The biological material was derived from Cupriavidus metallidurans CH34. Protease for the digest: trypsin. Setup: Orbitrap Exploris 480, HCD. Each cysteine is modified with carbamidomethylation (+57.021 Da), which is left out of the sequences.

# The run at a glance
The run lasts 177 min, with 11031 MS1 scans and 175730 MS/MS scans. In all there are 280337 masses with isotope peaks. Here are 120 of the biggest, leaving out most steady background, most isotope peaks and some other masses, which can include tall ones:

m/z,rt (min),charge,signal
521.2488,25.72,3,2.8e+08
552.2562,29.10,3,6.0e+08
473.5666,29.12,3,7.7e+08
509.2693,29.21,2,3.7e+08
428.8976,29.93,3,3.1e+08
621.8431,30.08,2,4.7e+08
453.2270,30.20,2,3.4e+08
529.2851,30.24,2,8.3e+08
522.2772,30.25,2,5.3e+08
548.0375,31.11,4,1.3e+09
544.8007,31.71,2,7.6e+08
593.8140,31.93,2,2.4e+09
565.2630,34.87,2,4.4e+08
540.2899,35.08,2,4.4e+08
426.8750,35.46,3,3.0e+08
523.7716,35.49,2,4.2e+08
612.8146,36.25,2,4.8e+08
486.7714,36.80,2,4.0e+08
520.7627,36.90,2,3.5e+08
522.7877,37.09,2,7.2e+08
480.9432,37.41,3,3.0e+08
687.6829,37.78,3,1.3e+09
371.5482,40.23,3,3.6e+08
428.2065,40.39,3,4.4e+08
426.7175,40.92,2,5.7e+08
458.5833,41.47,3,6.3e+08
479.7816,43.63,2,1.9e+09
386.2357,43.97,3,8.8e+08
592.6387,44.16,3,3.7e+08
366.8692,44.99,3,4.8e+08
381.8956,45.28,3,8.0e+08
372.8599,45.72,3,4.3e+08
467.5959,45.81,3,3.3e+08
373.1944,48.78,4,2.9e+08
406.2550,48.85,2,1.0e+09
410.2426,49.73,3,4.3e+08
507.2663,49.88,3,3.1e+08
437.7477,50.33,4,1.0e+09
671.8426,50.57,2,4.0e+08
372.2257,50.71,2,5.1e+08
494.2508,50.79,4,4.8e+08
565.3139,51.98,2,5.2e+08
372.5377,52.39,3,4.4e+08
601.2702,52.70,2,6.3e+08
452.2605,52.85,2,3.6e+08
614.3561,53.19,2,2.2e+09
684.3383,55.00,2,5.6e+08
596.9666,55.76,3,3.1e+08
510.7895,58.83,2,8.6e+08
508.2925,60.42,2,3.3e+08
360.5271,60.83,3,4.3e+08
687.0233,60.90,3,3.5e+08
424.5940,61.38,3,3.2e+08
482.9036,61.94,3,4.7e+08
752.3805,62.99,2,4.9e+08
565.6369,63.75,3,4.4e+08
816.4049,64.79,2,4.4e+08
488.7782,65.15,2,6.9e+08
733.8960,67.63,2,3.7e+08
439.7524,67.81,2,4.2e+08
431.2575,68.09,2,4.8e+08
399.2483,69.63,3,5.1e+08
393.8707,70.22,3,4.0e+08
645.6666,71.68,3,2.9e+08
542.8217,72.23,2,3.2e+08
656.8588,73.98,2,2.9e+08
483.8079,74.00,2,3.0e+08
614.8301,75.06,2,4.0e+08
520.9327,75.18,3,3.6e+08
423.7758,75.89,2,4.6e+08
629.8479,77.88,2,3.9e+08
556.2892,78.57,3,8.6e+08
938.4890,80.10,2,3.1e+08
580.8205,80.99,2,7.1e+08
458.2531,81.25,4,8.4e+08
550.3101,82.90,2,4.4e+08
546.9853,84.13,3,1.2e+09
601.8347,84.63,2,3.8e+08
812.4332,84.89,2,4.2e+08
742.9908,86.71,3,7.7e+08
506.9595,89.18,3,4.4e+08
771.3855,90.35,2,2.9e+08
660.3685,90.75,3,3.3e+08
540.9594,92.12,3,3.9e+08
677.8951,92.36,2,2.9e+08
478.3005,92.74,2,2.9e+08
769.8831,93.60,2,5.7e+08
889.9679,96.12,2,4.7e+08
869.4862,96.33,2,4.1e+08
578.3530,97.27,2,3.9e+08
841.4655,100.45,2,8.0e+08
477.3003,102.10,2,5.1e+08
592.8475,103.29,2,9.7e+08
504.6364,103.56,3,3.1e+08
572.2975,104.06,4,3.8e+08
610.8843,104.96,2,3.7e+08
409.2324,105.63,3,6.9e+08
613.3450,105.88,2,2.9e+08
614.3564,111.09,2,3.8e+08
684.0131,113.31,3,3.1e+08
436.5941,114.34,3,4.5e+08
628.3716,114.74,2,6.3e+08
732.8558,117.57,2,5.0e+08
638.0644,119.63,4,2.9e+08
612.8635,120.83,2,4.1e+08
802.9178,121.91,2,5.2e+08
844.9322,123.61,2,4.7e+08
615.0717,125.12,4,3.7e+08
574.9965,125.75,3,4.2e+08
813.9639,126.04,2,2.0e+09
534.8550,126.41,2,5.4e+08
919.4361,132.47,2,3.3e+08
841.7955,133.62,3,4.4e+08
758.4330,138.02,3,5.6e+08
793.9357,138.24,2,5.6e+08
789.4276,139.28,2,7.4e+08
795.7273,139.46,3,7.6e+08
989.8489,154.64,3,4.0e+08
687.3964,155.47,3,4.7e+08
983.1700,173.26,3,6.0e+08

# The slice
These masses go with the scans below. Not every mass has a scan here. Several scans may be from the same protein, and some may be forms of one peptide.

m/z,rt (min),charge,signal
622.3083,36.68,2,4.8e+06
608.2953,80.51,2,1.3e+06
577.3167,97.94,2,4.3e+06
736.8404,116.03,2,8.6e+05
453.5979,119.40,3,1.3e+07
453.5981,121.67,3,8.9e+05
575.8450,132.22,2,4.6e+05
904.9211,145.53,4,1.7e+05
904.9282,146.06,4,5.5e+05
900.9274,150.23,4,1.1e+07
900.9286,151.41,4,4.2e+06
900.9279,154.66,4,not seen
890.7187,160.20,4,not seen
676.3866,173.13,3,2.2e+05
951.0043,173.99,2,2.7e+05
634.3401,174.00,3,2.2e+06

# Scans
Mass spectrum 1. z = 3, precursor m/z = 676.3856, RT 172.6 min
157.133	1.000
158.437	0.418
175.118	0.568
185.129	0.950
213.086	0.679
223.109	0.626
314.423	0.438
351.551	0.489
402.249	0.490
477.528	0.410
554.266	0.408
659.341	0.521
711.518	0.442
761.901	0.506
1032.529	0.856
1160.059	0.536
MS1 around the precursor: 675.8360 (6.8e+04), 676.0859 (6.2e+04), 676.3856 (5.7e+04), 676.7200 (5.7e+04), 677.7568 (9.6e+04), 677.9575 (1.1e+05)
Candidates:
#1 AIAIDLLATLHAHIGDLNR (0.60)
Protein: Endoribonuclease L-PSP (Protein synthesis inhibitor) (Rmet_2512, Q1LKD7), if the peptide is right
Labelled peaks: a2+ (157.133), y1+ (175.118), b2+ (185.129), y3+ (402.249), y9+ (1032.529)

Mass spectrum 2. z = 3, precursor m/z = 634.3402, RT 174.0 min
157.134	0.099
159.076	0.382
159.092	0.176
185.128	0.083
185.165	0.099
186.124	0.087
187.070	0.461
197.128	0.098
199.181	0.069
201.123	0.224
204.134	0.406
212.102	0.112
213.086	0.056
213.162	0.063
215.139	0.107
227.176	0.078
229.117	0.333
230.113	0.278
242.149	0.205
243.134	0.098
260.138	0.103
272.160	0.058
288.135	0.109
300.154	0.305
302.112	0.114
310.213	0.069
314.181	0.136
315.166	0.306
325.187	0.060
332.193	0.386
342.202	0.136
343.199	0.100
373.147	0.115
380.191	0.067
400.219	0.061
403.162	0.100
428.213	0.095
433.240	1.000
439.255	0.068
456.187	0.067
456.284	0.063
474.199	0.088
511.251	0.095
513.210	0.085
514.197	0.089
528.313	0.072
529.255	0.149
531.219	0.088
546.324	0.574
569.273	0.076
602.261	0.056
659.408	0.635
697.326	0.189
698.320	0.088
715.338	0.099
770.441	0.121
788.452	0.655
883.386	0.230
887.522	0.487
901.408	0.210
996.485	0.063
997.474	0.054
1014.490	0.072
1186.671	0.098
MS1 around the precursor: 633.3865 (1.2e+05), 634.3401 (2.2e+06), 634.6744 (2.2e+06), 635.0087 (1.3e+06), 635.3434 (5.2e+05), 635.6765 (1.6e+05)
Candidates:
#1 DALQTWDAIVELLTQGK (0.99)
Protein: Uncharacterized protein (Rmet_6523, D3DXW0)
Labelled peaks: internal AL-CO (157.134), a2+ (159.076), Imm-W (159.092), internal AL (185.128), internal IV-CO (185.165), y2-H2O+ (186.124), b2+ (187.070), internal LT-H2O (197.128), internal LL-CO (199.181), internal VE-CO (201.123), y2+ (204.134), internal QT-H2O (212.102), internal IV (213.162), internal LT (215.139), internal LL (227.176), internal VE (229.117), internal QT (230.113), internal LQ (242.149), internal EL (243.134), internal TW-CO (260.138), a3+ (272.160), internal TW (288.135), b3+ (300.154), internal WD (302.112), y3-H2O+ (314.181), y3-NH3+ (315.166), internal LQT-H2O (325.187), y3+ (332.193), internal IVE (342.202), internal LQT (343.199), a4+ (400.219), internal TWD (403.162), b4+ (428.213), y4+ (433.240), internal LLTQ (456.284), internal TWDA (474.199), b5-H2O+ (511.251), y5-H2O+ (528.313), b5+ (529.255), internal QTWD (531.219), y5+ (546.324), y6+ (659.408), b6-H2O+ (697.326), b6-NH3+ (698.320), b6+ (715.338), y7-H2O+ (770.441), y7+ (788.452), b8-H2O+ (883.386), y8+ (887.522), b8+ (901.408), b9-H2O+ (996.485), b9-NH3+ (997.474), b9+ (1014.490), y11+ (1186.671)

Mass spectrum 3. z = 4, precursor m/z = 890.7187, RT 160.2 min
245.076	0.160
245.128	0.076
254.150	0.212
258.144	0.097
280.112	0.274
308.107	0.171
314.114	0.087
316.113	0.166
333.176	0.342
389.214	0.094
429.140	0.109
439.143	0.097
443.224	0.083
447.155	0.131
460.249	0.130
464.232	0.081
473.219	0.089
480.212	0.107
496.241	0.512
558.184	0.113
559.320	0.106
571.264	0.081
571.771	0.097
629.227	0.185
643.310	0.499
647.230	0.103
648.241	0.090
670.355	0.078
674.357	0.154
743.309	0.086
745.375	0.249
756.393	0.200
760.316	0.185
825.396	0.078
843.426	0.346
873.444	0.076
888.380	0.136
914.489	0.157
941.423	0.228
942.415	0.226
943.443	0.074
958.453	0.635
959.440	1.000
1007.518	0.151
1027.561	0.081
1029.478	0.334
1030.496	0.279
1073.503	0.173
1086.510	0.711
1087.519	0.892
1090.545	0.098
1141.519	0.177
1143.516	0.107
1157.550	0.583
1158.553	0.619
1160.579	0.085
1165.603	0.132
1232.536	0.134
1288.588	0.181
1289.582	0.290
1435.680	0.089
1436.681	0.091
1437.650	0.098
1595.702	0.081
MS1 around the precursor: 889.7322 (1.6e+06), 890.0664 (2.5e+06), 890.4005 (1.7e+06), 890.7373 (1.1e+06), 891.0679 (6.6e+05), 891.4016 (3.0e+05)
Candidates: no peptide assigned

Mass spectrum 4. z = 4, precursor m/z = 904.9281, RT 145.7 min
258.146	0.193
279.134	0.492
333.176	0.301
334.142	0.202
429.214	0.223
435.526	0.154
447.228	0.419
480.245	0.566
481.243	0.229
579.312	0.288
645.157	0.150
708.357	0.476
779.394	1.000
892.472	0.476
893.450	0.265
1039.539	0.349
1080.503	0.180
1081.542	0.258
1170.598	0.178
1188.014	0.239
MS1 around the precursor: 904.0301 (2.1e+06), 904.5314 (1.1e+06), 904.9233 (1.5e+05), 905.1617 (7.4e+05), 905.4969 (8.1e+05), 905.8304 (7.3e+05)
Candidates:
#1 VM[Oxidation]SLVNSTPEFTEQHLVTN[Deamidated]GCSEFLAEVFGEK (0.55)
#2 VM[Oxidation]SLVNSTPEFTEQHLVTNGCSEFLAEVFGEK as its M+1 isotope (0.15)
#3 VM[Oxidation]SLVN[Deamidated]STPEFTEQHLVTNGCSEFLAEVFGEK (0.15)
The extra dalton could be deamidation or an isotope peak.
Protein: Endoribonuclease L-PSP (Protein synthesis inhibitor) (Rmet_2512, Q1LKD7)
Labelled peaks, assuming the first: y2-H2O+ (258.146), y3+ (333.176), b3+ (334.142), b4-H2O+ (429.214), b4+ (447.228), y4+ (480.245), y5+ (579.312), y6+ (708.357), y7+ (779.394), y8+ (892.472), y9+ (1039.539)

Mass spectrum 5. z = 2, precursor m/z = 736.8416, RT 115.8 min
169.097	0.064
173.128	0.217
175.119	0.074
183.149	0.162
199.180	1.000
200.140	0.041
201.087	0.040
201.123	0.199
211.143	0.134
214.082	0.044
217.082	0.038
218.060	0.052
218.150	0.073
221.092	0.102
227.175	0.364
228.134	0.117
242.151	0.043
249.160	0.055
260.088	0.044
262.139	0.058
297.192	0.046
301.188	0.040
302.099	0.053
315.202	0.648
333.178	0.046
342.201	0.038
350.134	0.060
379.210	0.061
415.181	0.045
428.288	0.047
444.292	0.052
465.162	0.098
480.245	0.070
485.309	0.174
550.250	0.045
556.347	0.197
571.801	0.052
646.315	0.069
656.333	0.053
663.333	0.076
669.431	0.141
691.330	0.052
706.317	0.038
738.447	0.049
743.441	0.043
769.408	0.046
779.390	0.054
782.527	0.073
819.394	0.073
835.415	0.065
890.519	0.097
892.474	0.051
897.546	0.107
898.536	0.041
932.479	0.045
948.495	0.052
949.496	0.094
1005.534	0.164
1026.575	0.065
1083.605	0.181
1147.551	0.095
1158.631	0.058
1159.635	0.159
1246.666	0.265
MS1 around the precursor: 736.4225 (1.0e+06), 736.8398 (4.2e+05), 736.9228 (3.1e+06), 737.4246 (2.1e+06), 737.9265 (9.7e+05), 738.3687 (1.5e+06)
Candidates:
#1 GCSEFLAEVFGEK (0.50)
Protein: Endoribonuclease L-PSP (Protein synthesis inhibitor) (Rmet_2512, Q1LKD7), if the peptide is right
Labelled peaks: b2+ (218.060), y3+ (333.178), y4+ (480.245), y6-NH3+ (691.330), y7+ (779.390), y8+ (892.474)

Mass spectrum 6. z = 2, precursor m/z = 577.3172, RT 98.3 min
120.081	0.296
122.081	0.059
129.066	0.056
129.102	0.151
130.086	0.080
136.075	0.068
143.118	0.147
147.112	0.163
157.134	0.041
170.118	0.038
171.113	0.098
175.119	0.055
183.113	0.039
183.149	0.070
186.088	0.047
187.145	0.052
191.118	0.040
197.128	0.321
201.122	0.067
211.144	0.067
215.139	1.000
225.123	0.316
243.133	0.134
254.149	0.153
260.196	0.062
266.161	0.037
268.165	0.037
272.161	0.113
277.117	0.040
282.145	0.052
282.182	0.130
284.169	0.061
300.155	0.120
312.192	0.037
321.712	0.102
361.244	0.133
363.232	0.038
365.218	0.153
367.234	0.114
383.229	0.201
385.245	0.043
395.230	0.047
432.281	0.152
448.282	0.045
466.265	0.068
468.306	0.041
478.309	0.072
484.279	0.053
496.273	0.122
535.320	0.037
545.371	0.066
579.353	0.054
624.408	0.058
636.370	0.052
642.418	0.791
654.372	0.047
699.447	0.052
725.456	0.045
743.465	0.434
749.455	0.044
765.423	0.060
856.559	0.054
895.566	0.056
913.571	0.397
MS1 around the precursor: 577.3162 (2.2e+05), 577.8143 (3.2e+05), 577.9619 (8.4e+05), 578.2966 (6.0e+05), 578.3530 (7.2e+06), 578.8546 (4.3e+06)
Candidates: none found

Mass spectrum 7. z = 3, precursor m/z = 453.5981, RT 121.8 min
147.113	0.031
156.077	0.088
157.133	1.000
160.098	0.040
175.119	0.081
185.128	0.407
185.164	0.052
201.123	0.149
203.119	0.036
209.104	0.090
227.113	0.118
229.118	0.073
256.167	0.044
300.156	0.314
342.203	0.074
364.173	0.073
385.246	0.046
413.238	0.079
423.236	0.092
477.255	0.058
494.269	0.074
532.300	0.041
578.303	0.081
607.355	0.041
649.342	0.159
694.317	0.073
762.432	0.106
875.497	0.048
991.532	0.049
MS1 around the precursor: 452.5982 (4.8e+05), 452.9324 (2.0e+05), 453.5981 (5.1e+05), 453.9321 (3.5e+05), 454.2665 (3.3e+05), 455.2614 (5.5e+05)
Candidates:
#1 AIAIDLLATLHAH (0.99)
Protein: Endoribonuclease L-PSP (Protein synthesis inhibitor) (Rmet_2512, Q1LKD7)
Labelled peaks: y1+ (156.077), a2+ (157.133), b2+ (185.128), internal ID-CO (201.123), y2-H2O+ (209.104), y2+ (227.113), internal ID (229.118), b3+ (256.167), internal AID (300.156), internal IDL (342.203), y3+ (364.173), internal IAID (413.238), internal ATLH (423.236), y4+ (477.255), y5+ (578.303), y6+ (649.342), y7+ (762.432), y8+ (875.497)

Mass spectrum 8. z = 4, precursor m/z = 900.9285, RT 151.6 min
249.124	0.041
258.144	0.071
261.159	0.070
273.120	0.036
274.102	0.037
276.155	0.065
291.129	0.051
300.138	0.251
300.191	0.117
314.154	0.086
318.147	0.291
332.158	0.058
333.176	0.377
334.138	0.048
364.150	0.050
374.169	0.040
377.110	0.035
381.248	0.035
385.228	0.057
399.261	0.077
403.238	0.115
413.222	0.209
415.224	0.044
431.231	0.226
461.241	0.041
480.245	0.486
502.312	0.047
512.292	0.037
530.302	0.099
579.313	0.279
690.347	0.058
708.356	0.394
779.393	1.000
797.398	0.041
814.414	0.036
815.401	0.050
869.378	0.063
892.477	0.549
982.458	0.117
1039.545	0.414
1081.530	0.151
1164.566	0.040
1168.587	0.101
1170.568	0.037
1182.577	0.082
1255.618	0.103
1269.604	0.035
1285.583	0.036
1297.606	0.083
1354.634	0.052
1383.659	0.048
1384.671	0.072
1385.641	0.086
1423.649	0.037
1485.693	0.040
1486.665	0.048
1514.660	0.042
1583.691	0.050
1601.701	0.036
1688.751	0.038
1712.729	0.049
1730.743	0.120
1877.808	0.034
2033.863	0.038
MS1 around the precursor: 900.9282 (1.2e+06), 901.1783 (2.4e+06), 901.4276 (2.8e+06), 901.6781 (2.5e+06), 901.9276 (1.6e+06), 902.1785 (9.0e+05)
Candidates:
#1 VMSLVNSTPEFTEQHLVTN[Deamidated]GCSEFLAEVFGEK (0.80)
Protein: Endoribonuclease L-PSP (Protein synthesis inhibitor) (Rmet_2512, Q1LKD7), if the peptide is right
Labelled peaks: internal FT (249.124), y2-H2O+ (258.144), internal FL (261.159), internal TN[Deamidated]G (274.102), y2+ (276.155), b3-H2O+ (300.138), internal SLV (300.191), b3+ (318.147), y3+ (333.176), internal FGE (334.138), internal SEF (364.150), internal PEF (374.169), internal CSE (377.110), a4+ (403.238), b4-H2O+ (413.222), b4+ (431.231), internal EFLA (461.241), y4+ (480.245), b5-H2O+ (512.292), b5+ (530.302), y5+ (579.313), y6-H2O+ (690.347), y6+ (708.356), y7+ (779.393), b8-H2O+ (814.414), b8-NH3+ (815.401), y8+ (892.477), y9+ (1039.545), y10+ (1168.587), y11+ (1255.618), y15+ (1688.751)

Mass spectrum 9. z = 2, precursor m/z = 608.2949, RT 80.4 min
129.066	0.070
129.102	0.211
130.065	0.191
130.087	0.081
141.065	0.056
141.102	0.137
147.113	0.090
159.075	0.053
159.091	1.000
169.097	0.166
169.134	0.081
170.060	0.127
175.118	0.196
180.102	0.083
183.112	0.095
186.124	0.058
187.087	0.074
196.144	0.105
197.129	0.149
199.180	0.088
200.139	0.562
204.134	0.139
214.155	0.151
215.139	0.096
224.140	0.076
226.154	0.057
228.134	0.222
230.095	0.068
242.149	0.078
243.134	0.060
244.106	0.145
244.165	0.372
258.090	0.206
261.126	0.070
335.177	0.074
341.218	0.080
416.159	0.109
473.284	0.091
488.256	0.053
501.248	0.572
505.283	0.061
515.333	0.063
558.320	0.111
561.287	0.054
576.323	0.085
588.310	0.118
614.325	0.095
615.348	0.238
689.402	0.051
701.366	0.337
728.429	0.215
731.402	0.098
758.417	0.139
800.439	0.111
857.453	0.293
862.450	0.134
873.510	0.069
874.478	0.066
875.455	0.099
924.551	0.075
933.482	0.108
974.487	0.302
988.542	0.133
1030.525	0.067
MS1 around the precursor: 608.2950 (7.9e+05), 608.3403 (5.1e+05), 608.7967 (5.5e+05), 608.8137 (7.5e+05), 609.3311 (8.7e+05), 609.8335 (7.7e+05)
Candidates:
#1 GDWGVSLPCPK (0.99)
Protein: Uncharacterized protein (Rmet_6523, D3DXW0)
Labelled peaks: y1-H2O+ (129.102), y1-NH3+ (130.087), y1+ (147.113), Imm-W (159.091), y2-H2O+ (226.154), y2+ (244.165), b4+ (416.159), y4+ (501.248), y5+ (614.325), y6+ (701.366), y7+ (800.439), y8+ (857.453)
Another precursor seems to contribute: NILM[Oxidation]IGPTGVGK/2 at m/z 608.34, with y2+ (204.134), b2+ (228.134), b3+ (341.218), b4+ (488.256), y7+ (615.348), y8+ (728.429)

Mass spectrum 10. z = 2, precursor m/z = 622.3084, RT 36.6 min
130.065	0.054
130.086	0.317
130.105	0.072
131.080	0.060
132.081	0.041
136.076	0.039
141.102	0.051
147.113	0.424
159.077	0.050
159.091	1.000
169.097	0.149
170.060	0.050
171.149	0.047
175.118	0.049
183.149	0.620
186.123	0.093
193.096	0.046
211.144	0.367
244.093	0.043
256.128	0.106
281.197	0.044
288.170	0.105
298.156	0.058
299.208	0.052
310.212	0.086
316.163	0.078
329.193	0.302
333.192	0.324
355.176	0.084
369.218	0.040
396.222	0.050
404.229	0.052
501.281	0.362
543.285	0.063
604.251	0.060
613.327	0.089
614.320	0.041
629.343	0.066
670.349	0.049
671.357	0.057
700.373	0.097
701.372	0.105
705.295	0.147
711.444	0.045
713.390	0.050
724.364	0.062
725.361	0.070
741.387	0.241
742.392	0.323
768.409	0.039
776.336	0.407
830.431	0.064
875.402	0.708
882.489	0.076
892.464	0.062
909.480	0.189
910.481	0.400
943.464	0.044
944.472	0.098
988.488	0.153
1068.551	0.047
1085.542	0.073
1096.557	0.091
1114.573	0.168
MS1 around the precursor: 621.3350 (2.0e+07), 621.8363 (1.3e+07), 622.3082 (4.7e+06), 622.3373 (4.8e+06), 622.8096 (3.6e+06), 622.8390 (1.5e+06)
Candidates:
#1 SAPIVATCDGPR (0.99)
Protein: Uncharacterized protein (Rmet_6523, D3DXW0)
Labelled peaks: a2+ (131.080), b2+ (159.077), y1+ (175.118), b3+ (256.128), internal PIV (310.212), y3+ (329.193), b4+ (369.218), y5+ (604.251), y6+ (705.295), y7+ (776.336), y8+ (875.402), y9+ (988.488), y10+ (1085.542)
Another precursor seems to contribute: KGLNEAGAPAWK/2 at m/z 621.34, with y1+ (147.113), b2+ (186.123), b3+ (299.208), y2+ (333.192), y3+ (404.229), y4+ (501.281), b6+ (613.327), y6+ (629.343), b7+ (670.349), y7+ (700.373), b8+ (741.387), b10+ (909.480), y9+ (943.464)

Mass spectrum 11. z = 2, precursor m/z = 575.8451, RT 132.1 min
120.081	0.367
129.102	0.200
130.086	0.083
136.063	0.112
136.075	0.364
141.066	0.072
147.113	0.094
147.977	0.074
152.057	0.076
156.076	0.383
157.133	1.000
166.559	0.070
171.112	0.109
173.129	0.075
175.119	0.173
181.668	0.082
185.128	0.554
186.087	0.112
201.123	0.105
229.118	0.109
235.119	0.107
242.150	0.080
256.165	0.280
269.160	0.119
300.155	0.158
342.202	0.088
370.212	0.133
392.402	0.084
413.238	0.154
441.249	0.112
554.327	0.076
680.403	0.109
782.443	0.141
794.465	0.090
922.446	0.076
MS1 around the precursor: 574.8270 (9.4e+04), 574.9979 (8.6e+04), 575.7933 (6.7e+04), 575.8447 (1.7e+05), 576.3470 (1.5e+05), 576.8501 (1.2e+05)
Relative to scan 7, this peptide measures about 208.10 Da lighter. Recurring here: that scan's b2+, b3+ and y1+. Shifted by that mass: scan 7's y4+ to 269.160 (y2+ here), y5+ to 370.212 (y3+ here), y6+ to 441.249 (y4+ here), y7+ to 554.327 (y5+ here).
Candidates:
#1 AIAIDLLATLH (0.99)
Protein: Endoribonuclease L-PSP (Protein synthesis inhibitor) (Rmet_2512, Q1LKD7)
Labelled peaks: y1+ (156.076), a2+ (157.133), b2+ (185.128), internal ID-CO (201.123), internal ID (229.118), b3+ (256.165), y2+ (269.160), internal AID (300.155), internal IDL (342.202), y3+ (370.212), internal IAID (413.238), y4+ (441.249), y5+ (554.327), y7+ (782.443)

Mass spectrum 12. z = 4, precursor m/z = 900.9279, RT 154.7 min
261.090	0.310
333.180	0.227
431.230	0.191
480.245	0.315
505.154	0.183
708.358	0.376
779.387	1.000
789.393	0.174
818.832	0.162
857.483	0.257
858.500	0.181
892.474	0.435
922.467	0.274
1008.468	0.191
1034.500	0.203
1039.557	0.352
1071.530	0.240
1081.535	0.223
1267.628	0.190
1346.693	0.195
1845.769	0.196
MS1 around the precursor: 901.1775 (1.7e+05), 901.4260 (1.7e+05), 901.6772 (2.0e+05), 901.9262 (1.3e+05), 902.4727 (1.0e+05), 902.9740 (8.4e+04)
Candidates:
#1 VMSLVNSTPEFTEQHLVTN[Deamidated]GCSEFLAEVFGEK (0.45)
#2 VMSLVN[Deamidated]STPEFTEQHLVTNGCSEFLAEVFGEK (0.10)
Protein: Endoribonuclease L-PSP (Protein synthesis inhibitor) (Rmet_2512, Q1LKD7), if the peptide is right
Labelled peaks, assuming the first: y3+ (333.180), b4+ (431.230), y4+ (480.245), y6+ (708.358), y7+ (779.387), y8+ (892.474), y9+ (1039.557)

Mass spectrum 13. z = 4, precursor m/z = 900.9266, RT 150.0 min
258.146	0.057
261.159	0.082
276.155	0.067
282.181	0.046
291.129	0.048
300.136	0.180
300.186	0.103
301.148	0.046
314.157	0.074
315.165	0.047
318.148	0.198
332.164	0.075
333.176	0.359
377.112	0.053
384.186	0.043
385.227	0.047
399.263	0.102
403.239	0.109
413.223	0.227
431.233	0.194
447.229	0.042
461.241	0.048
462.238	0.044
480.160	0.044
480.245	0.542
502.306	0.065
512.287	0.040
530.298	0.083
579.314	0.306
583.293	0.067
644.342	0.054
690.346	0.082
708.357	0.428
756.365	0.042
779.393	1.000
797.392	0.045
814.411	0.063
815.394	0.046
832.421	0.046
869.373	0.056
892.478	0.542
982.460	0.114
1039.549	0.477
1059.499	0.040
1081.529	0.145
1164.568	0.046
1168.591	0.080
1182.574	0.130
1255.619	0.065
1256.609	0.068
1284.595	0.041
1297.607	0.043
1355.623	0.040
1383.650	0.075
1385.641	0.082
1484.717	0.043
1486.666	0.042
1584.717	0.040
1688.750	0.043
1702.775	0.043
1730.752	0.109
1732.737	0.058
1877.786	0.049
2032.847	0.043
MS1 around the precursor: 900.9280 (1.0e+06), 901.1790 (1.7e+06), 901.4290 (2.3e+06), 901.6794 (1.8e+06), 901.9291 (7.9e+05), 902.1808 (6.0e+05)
Candidates:
#1 VMSLVNSTPEFTEQHLVTN[Deamidated]GCSEFLAEVFGEK (0.90)
Protein: Endoribonuclease L-PSP (Protein synthesis inhibitor) (Rmet_2512, Q1LKD7)
Labelled peaks: y2-H2O+ (258.146), internal FL (261.159), y2+ (276.155), b3-H2O+ (300.136), internal VNS (301.148), y3-H2O+ (315.165), b3+ (318.148), internal MSL (332.164), y3+ (333.176), internal CSE (377.112), a4+ (403.239), b4-H2O+ (413.223), b4+ (431.233), internal EFLA (461.241), y4-H2O+ (462.238), y4+ (480.245), a5+ (502.306), b5-H2O+ (512.287), b5+ (530.298), y5+ (579.314), b6+ (644.342), y6-H2O+ (690.346), y6+ (708.357), y7+ (779.393), b8-H2O+ (814.411), b8-NH3+ (815.394), b8+ (832.421), y8+ (892.478), y9+ (1039.549), y10+ (1168.591), y11+ (1255.619), y15+ (1688.750)

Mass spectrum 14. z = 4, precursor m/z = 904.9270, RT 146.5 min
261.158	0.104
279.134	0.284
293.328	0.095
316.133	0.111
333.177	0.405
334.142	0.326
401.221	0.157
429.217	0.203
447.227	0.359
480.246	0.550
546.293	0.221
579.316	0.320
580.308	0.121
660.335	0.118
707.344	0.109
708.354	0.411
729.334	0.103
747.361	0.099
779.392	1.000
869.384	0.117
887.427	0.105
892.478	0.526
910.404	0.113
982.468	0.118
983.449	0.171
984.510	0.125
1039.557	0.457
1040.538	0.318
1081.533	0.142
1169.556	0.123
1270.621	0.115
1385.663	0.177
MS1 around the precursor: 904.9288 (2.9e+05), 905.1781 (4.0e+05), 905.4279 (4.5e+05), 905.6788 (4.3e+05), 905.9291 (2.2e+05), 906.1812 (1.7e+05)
Compared with scan 13, the neutral mass is about 16.00 Da heavier. Shared peaks include scan 13's y3+, y4+, y5+, y6+, y7+, y8+ and y9+. Moved by the same mass: scan 13's b3+ to 334.142, b4+ to 447.227, b5+ to 546.293, b6+ to 660.335.
Candidates:
#1 VM[Oxidation]SLVNSTPEFTEQHLVTN[Deamidated]GCSEFLAEVFGEK (0.80)
Protein: Endoribonuclease L-PSP (Protein synthesis inhibitor) (Rmet_2512, Q1LKD7), if the peptide is right
Labelled peaks: internal FL (261.158), b3-H2O+ (316.133), y3+ (333.177), b3+ (334.142), b4-H2O+ (429.217), b4+ (447.227), y4+ (480.246), b5+ (546.293), y5+ (579.316), b6+ (660.335), y6+ (708.354), b7+ (747.361), y7+ (779.392), y8+ (892.478), y9+ (1039.557)

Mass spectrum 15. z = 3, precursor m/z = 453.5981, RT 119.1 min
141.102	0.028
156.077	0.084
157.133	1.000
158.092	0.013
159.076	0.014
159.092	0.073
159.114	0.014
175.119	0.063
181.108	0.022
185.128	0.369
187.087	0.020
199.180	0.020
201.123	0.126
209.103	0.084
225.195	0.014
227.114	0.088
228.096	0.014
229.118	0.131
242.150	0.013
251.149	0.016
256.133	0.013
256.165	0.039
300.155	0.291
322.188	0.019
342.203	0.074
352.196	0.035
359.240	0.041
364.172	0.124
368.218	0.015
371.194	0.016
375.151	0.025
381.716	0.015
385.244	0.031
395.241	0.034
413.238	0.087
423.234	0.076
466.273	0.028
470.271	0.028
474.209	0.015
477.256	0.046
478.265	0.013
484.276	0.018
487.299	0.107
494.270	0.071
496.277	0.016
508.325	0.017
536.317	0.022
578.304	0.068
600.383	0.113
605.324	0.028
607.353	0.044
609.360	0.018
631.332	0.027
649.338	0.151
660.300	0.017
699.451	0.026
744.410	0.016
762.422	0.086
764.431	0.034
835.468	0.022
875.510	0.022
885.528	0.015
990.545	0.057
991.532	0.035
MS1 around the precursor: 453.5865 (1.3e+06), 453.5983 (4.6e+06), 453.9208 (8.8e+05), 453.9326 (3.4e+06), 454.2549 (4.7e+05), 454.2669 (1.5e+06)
Same precursor as scan 7, but 3 min earlier. Shared peaks include that scan's y1+, y2+, y3+, y4+, y5+, y6+, y7+ and y8+.
Candidates:
#1 AIAIDLLATLHAH (0.99)
Protein: Endoribonuclease L-PSP (Protein synthesis inhibitor) (Rmet_2512, Q1LKD7)
Labelled peaks: y1+ (156.077), a2+ (157.133), b2+ (185.128), internal ID-CO (201.123), y2-H2O+ (209.103), y2+ (227.114), internal ID (229.118), internal LH (251.149), b3+ (256.165), internal AID (300.155), internal LHA (322.188), internal IDL (342.203), internal TLH (352.196), y3+ (364.172), y7++ (381.716), internal IAID (413.238), internal ATLH (423.234), y4+ (477.256), b5+ (484.276), y5+ (578.304), y6-H2O+ (631.332), y6+ (649.338), y7-H2O+ (744.410), y7+ (762.422), y8+ (875.510)

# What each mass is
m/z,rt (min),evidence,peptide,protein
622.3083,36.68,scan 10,SAPIVATCDGPR,Uncharacterized protein (D3DXW0)
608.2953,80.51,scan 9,GDWGVSLPCPK,Uncharacterized protein (D3DXW0)
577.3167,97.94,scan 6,not assigned,-
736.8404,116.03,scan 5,GCSEFLAEVFGEK (only a guess),"Endoribonuclease L-PSP (Protein synthesis inhibitor) (Q1LKD7), if the peptide is right"
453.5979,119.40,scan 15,AIAIDLLATLHAH,Endoribonuclease L-PSP (Protein synthesis inhibitor) (Q1LKD7)
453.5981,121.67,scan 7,AIAIDLLATLHAH,Endoribonuclease L-PSP (Protein synthesis inhibitor) (Q1LKD7)
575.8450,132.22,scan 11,AIAIDLLATLH,Endoribonuclease L-PSP (Protein synthesis inhibitor) (Q1LKD7)
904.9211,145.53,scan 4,VM[Oxidation]SLVNSTPEFTEQHLVTN[Deamidated]GCSEFLAEVFGEK (uncertain),Endoribonuclease L-PSP (Protein synthesis inhibitor) (Q1LKD7)
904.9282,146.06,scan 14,VM[Oxidation]SLVNSTPEFTEQHLVTN[Deamidated]GCSEFLAEVFGEK (uncertain),"Endoribonuclease L-PSP (Protein synthesis inhibitor) (Q1LKD7), if the peptide is right"
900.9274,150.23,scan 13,VMSLVNSTPEFTEQHLVTN[Deamidated]GCSEFLAEVFGEK,Endoribonuclease L-PSP (Protein synthesis inhibitor) (Q1LKD7)
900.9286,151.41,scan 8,VMSLVNSTPEFTEQHLVTN[Deamidated]GCSEFLAEVFGEK (uncertain),"Endoribonuclease L-PSP (Protein synthesis inhibitor) (Q1LKD7), if the peptide is right"
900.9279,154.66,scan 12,VMSLVNSTPEFTEQHLVTN[Deamidated]GCSEFLAEVFGEK (only a guess),"Endoribonuclease L-PSP (Protein synthesis inhibitor) (Q1LKD7), if the peptide is right"
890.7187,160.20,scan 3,not assigned,-
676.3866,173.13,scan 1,AIAIDLLATLHAHIGDLNR (uncertain),"Endoribonuclease L-PSP (Protein synthesis inhibitor) (Q1LKD7), if the peptide is right"
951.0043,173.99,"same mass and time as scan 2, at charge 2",DALQTWDAIVELLTQGK,Uncharacterized protein (D3DXW0)
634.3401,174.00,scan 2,DALQTWDAIVELLTQGK,Uncharacterized protein (D3DXW0)

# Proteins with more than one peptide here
- Scans 2, 9 and 10: 3 peptides of Uncharacterized protein (Rmet_6523, D3DXW0). These scans cover residues 16-32, 58-69 and 98-108 of its 156 residues.
- Scans 4, 7, 11, 13 and 15: 3 peptides of Endoribonuclease L-PSP (Protein synthesis inhibitor) (Rmet_2512, Q1LKD7). These scans cover residues 67-79 and 92-123 of its 150 residues. Scans 1, 5, 8, 12 and 14 may belong here too.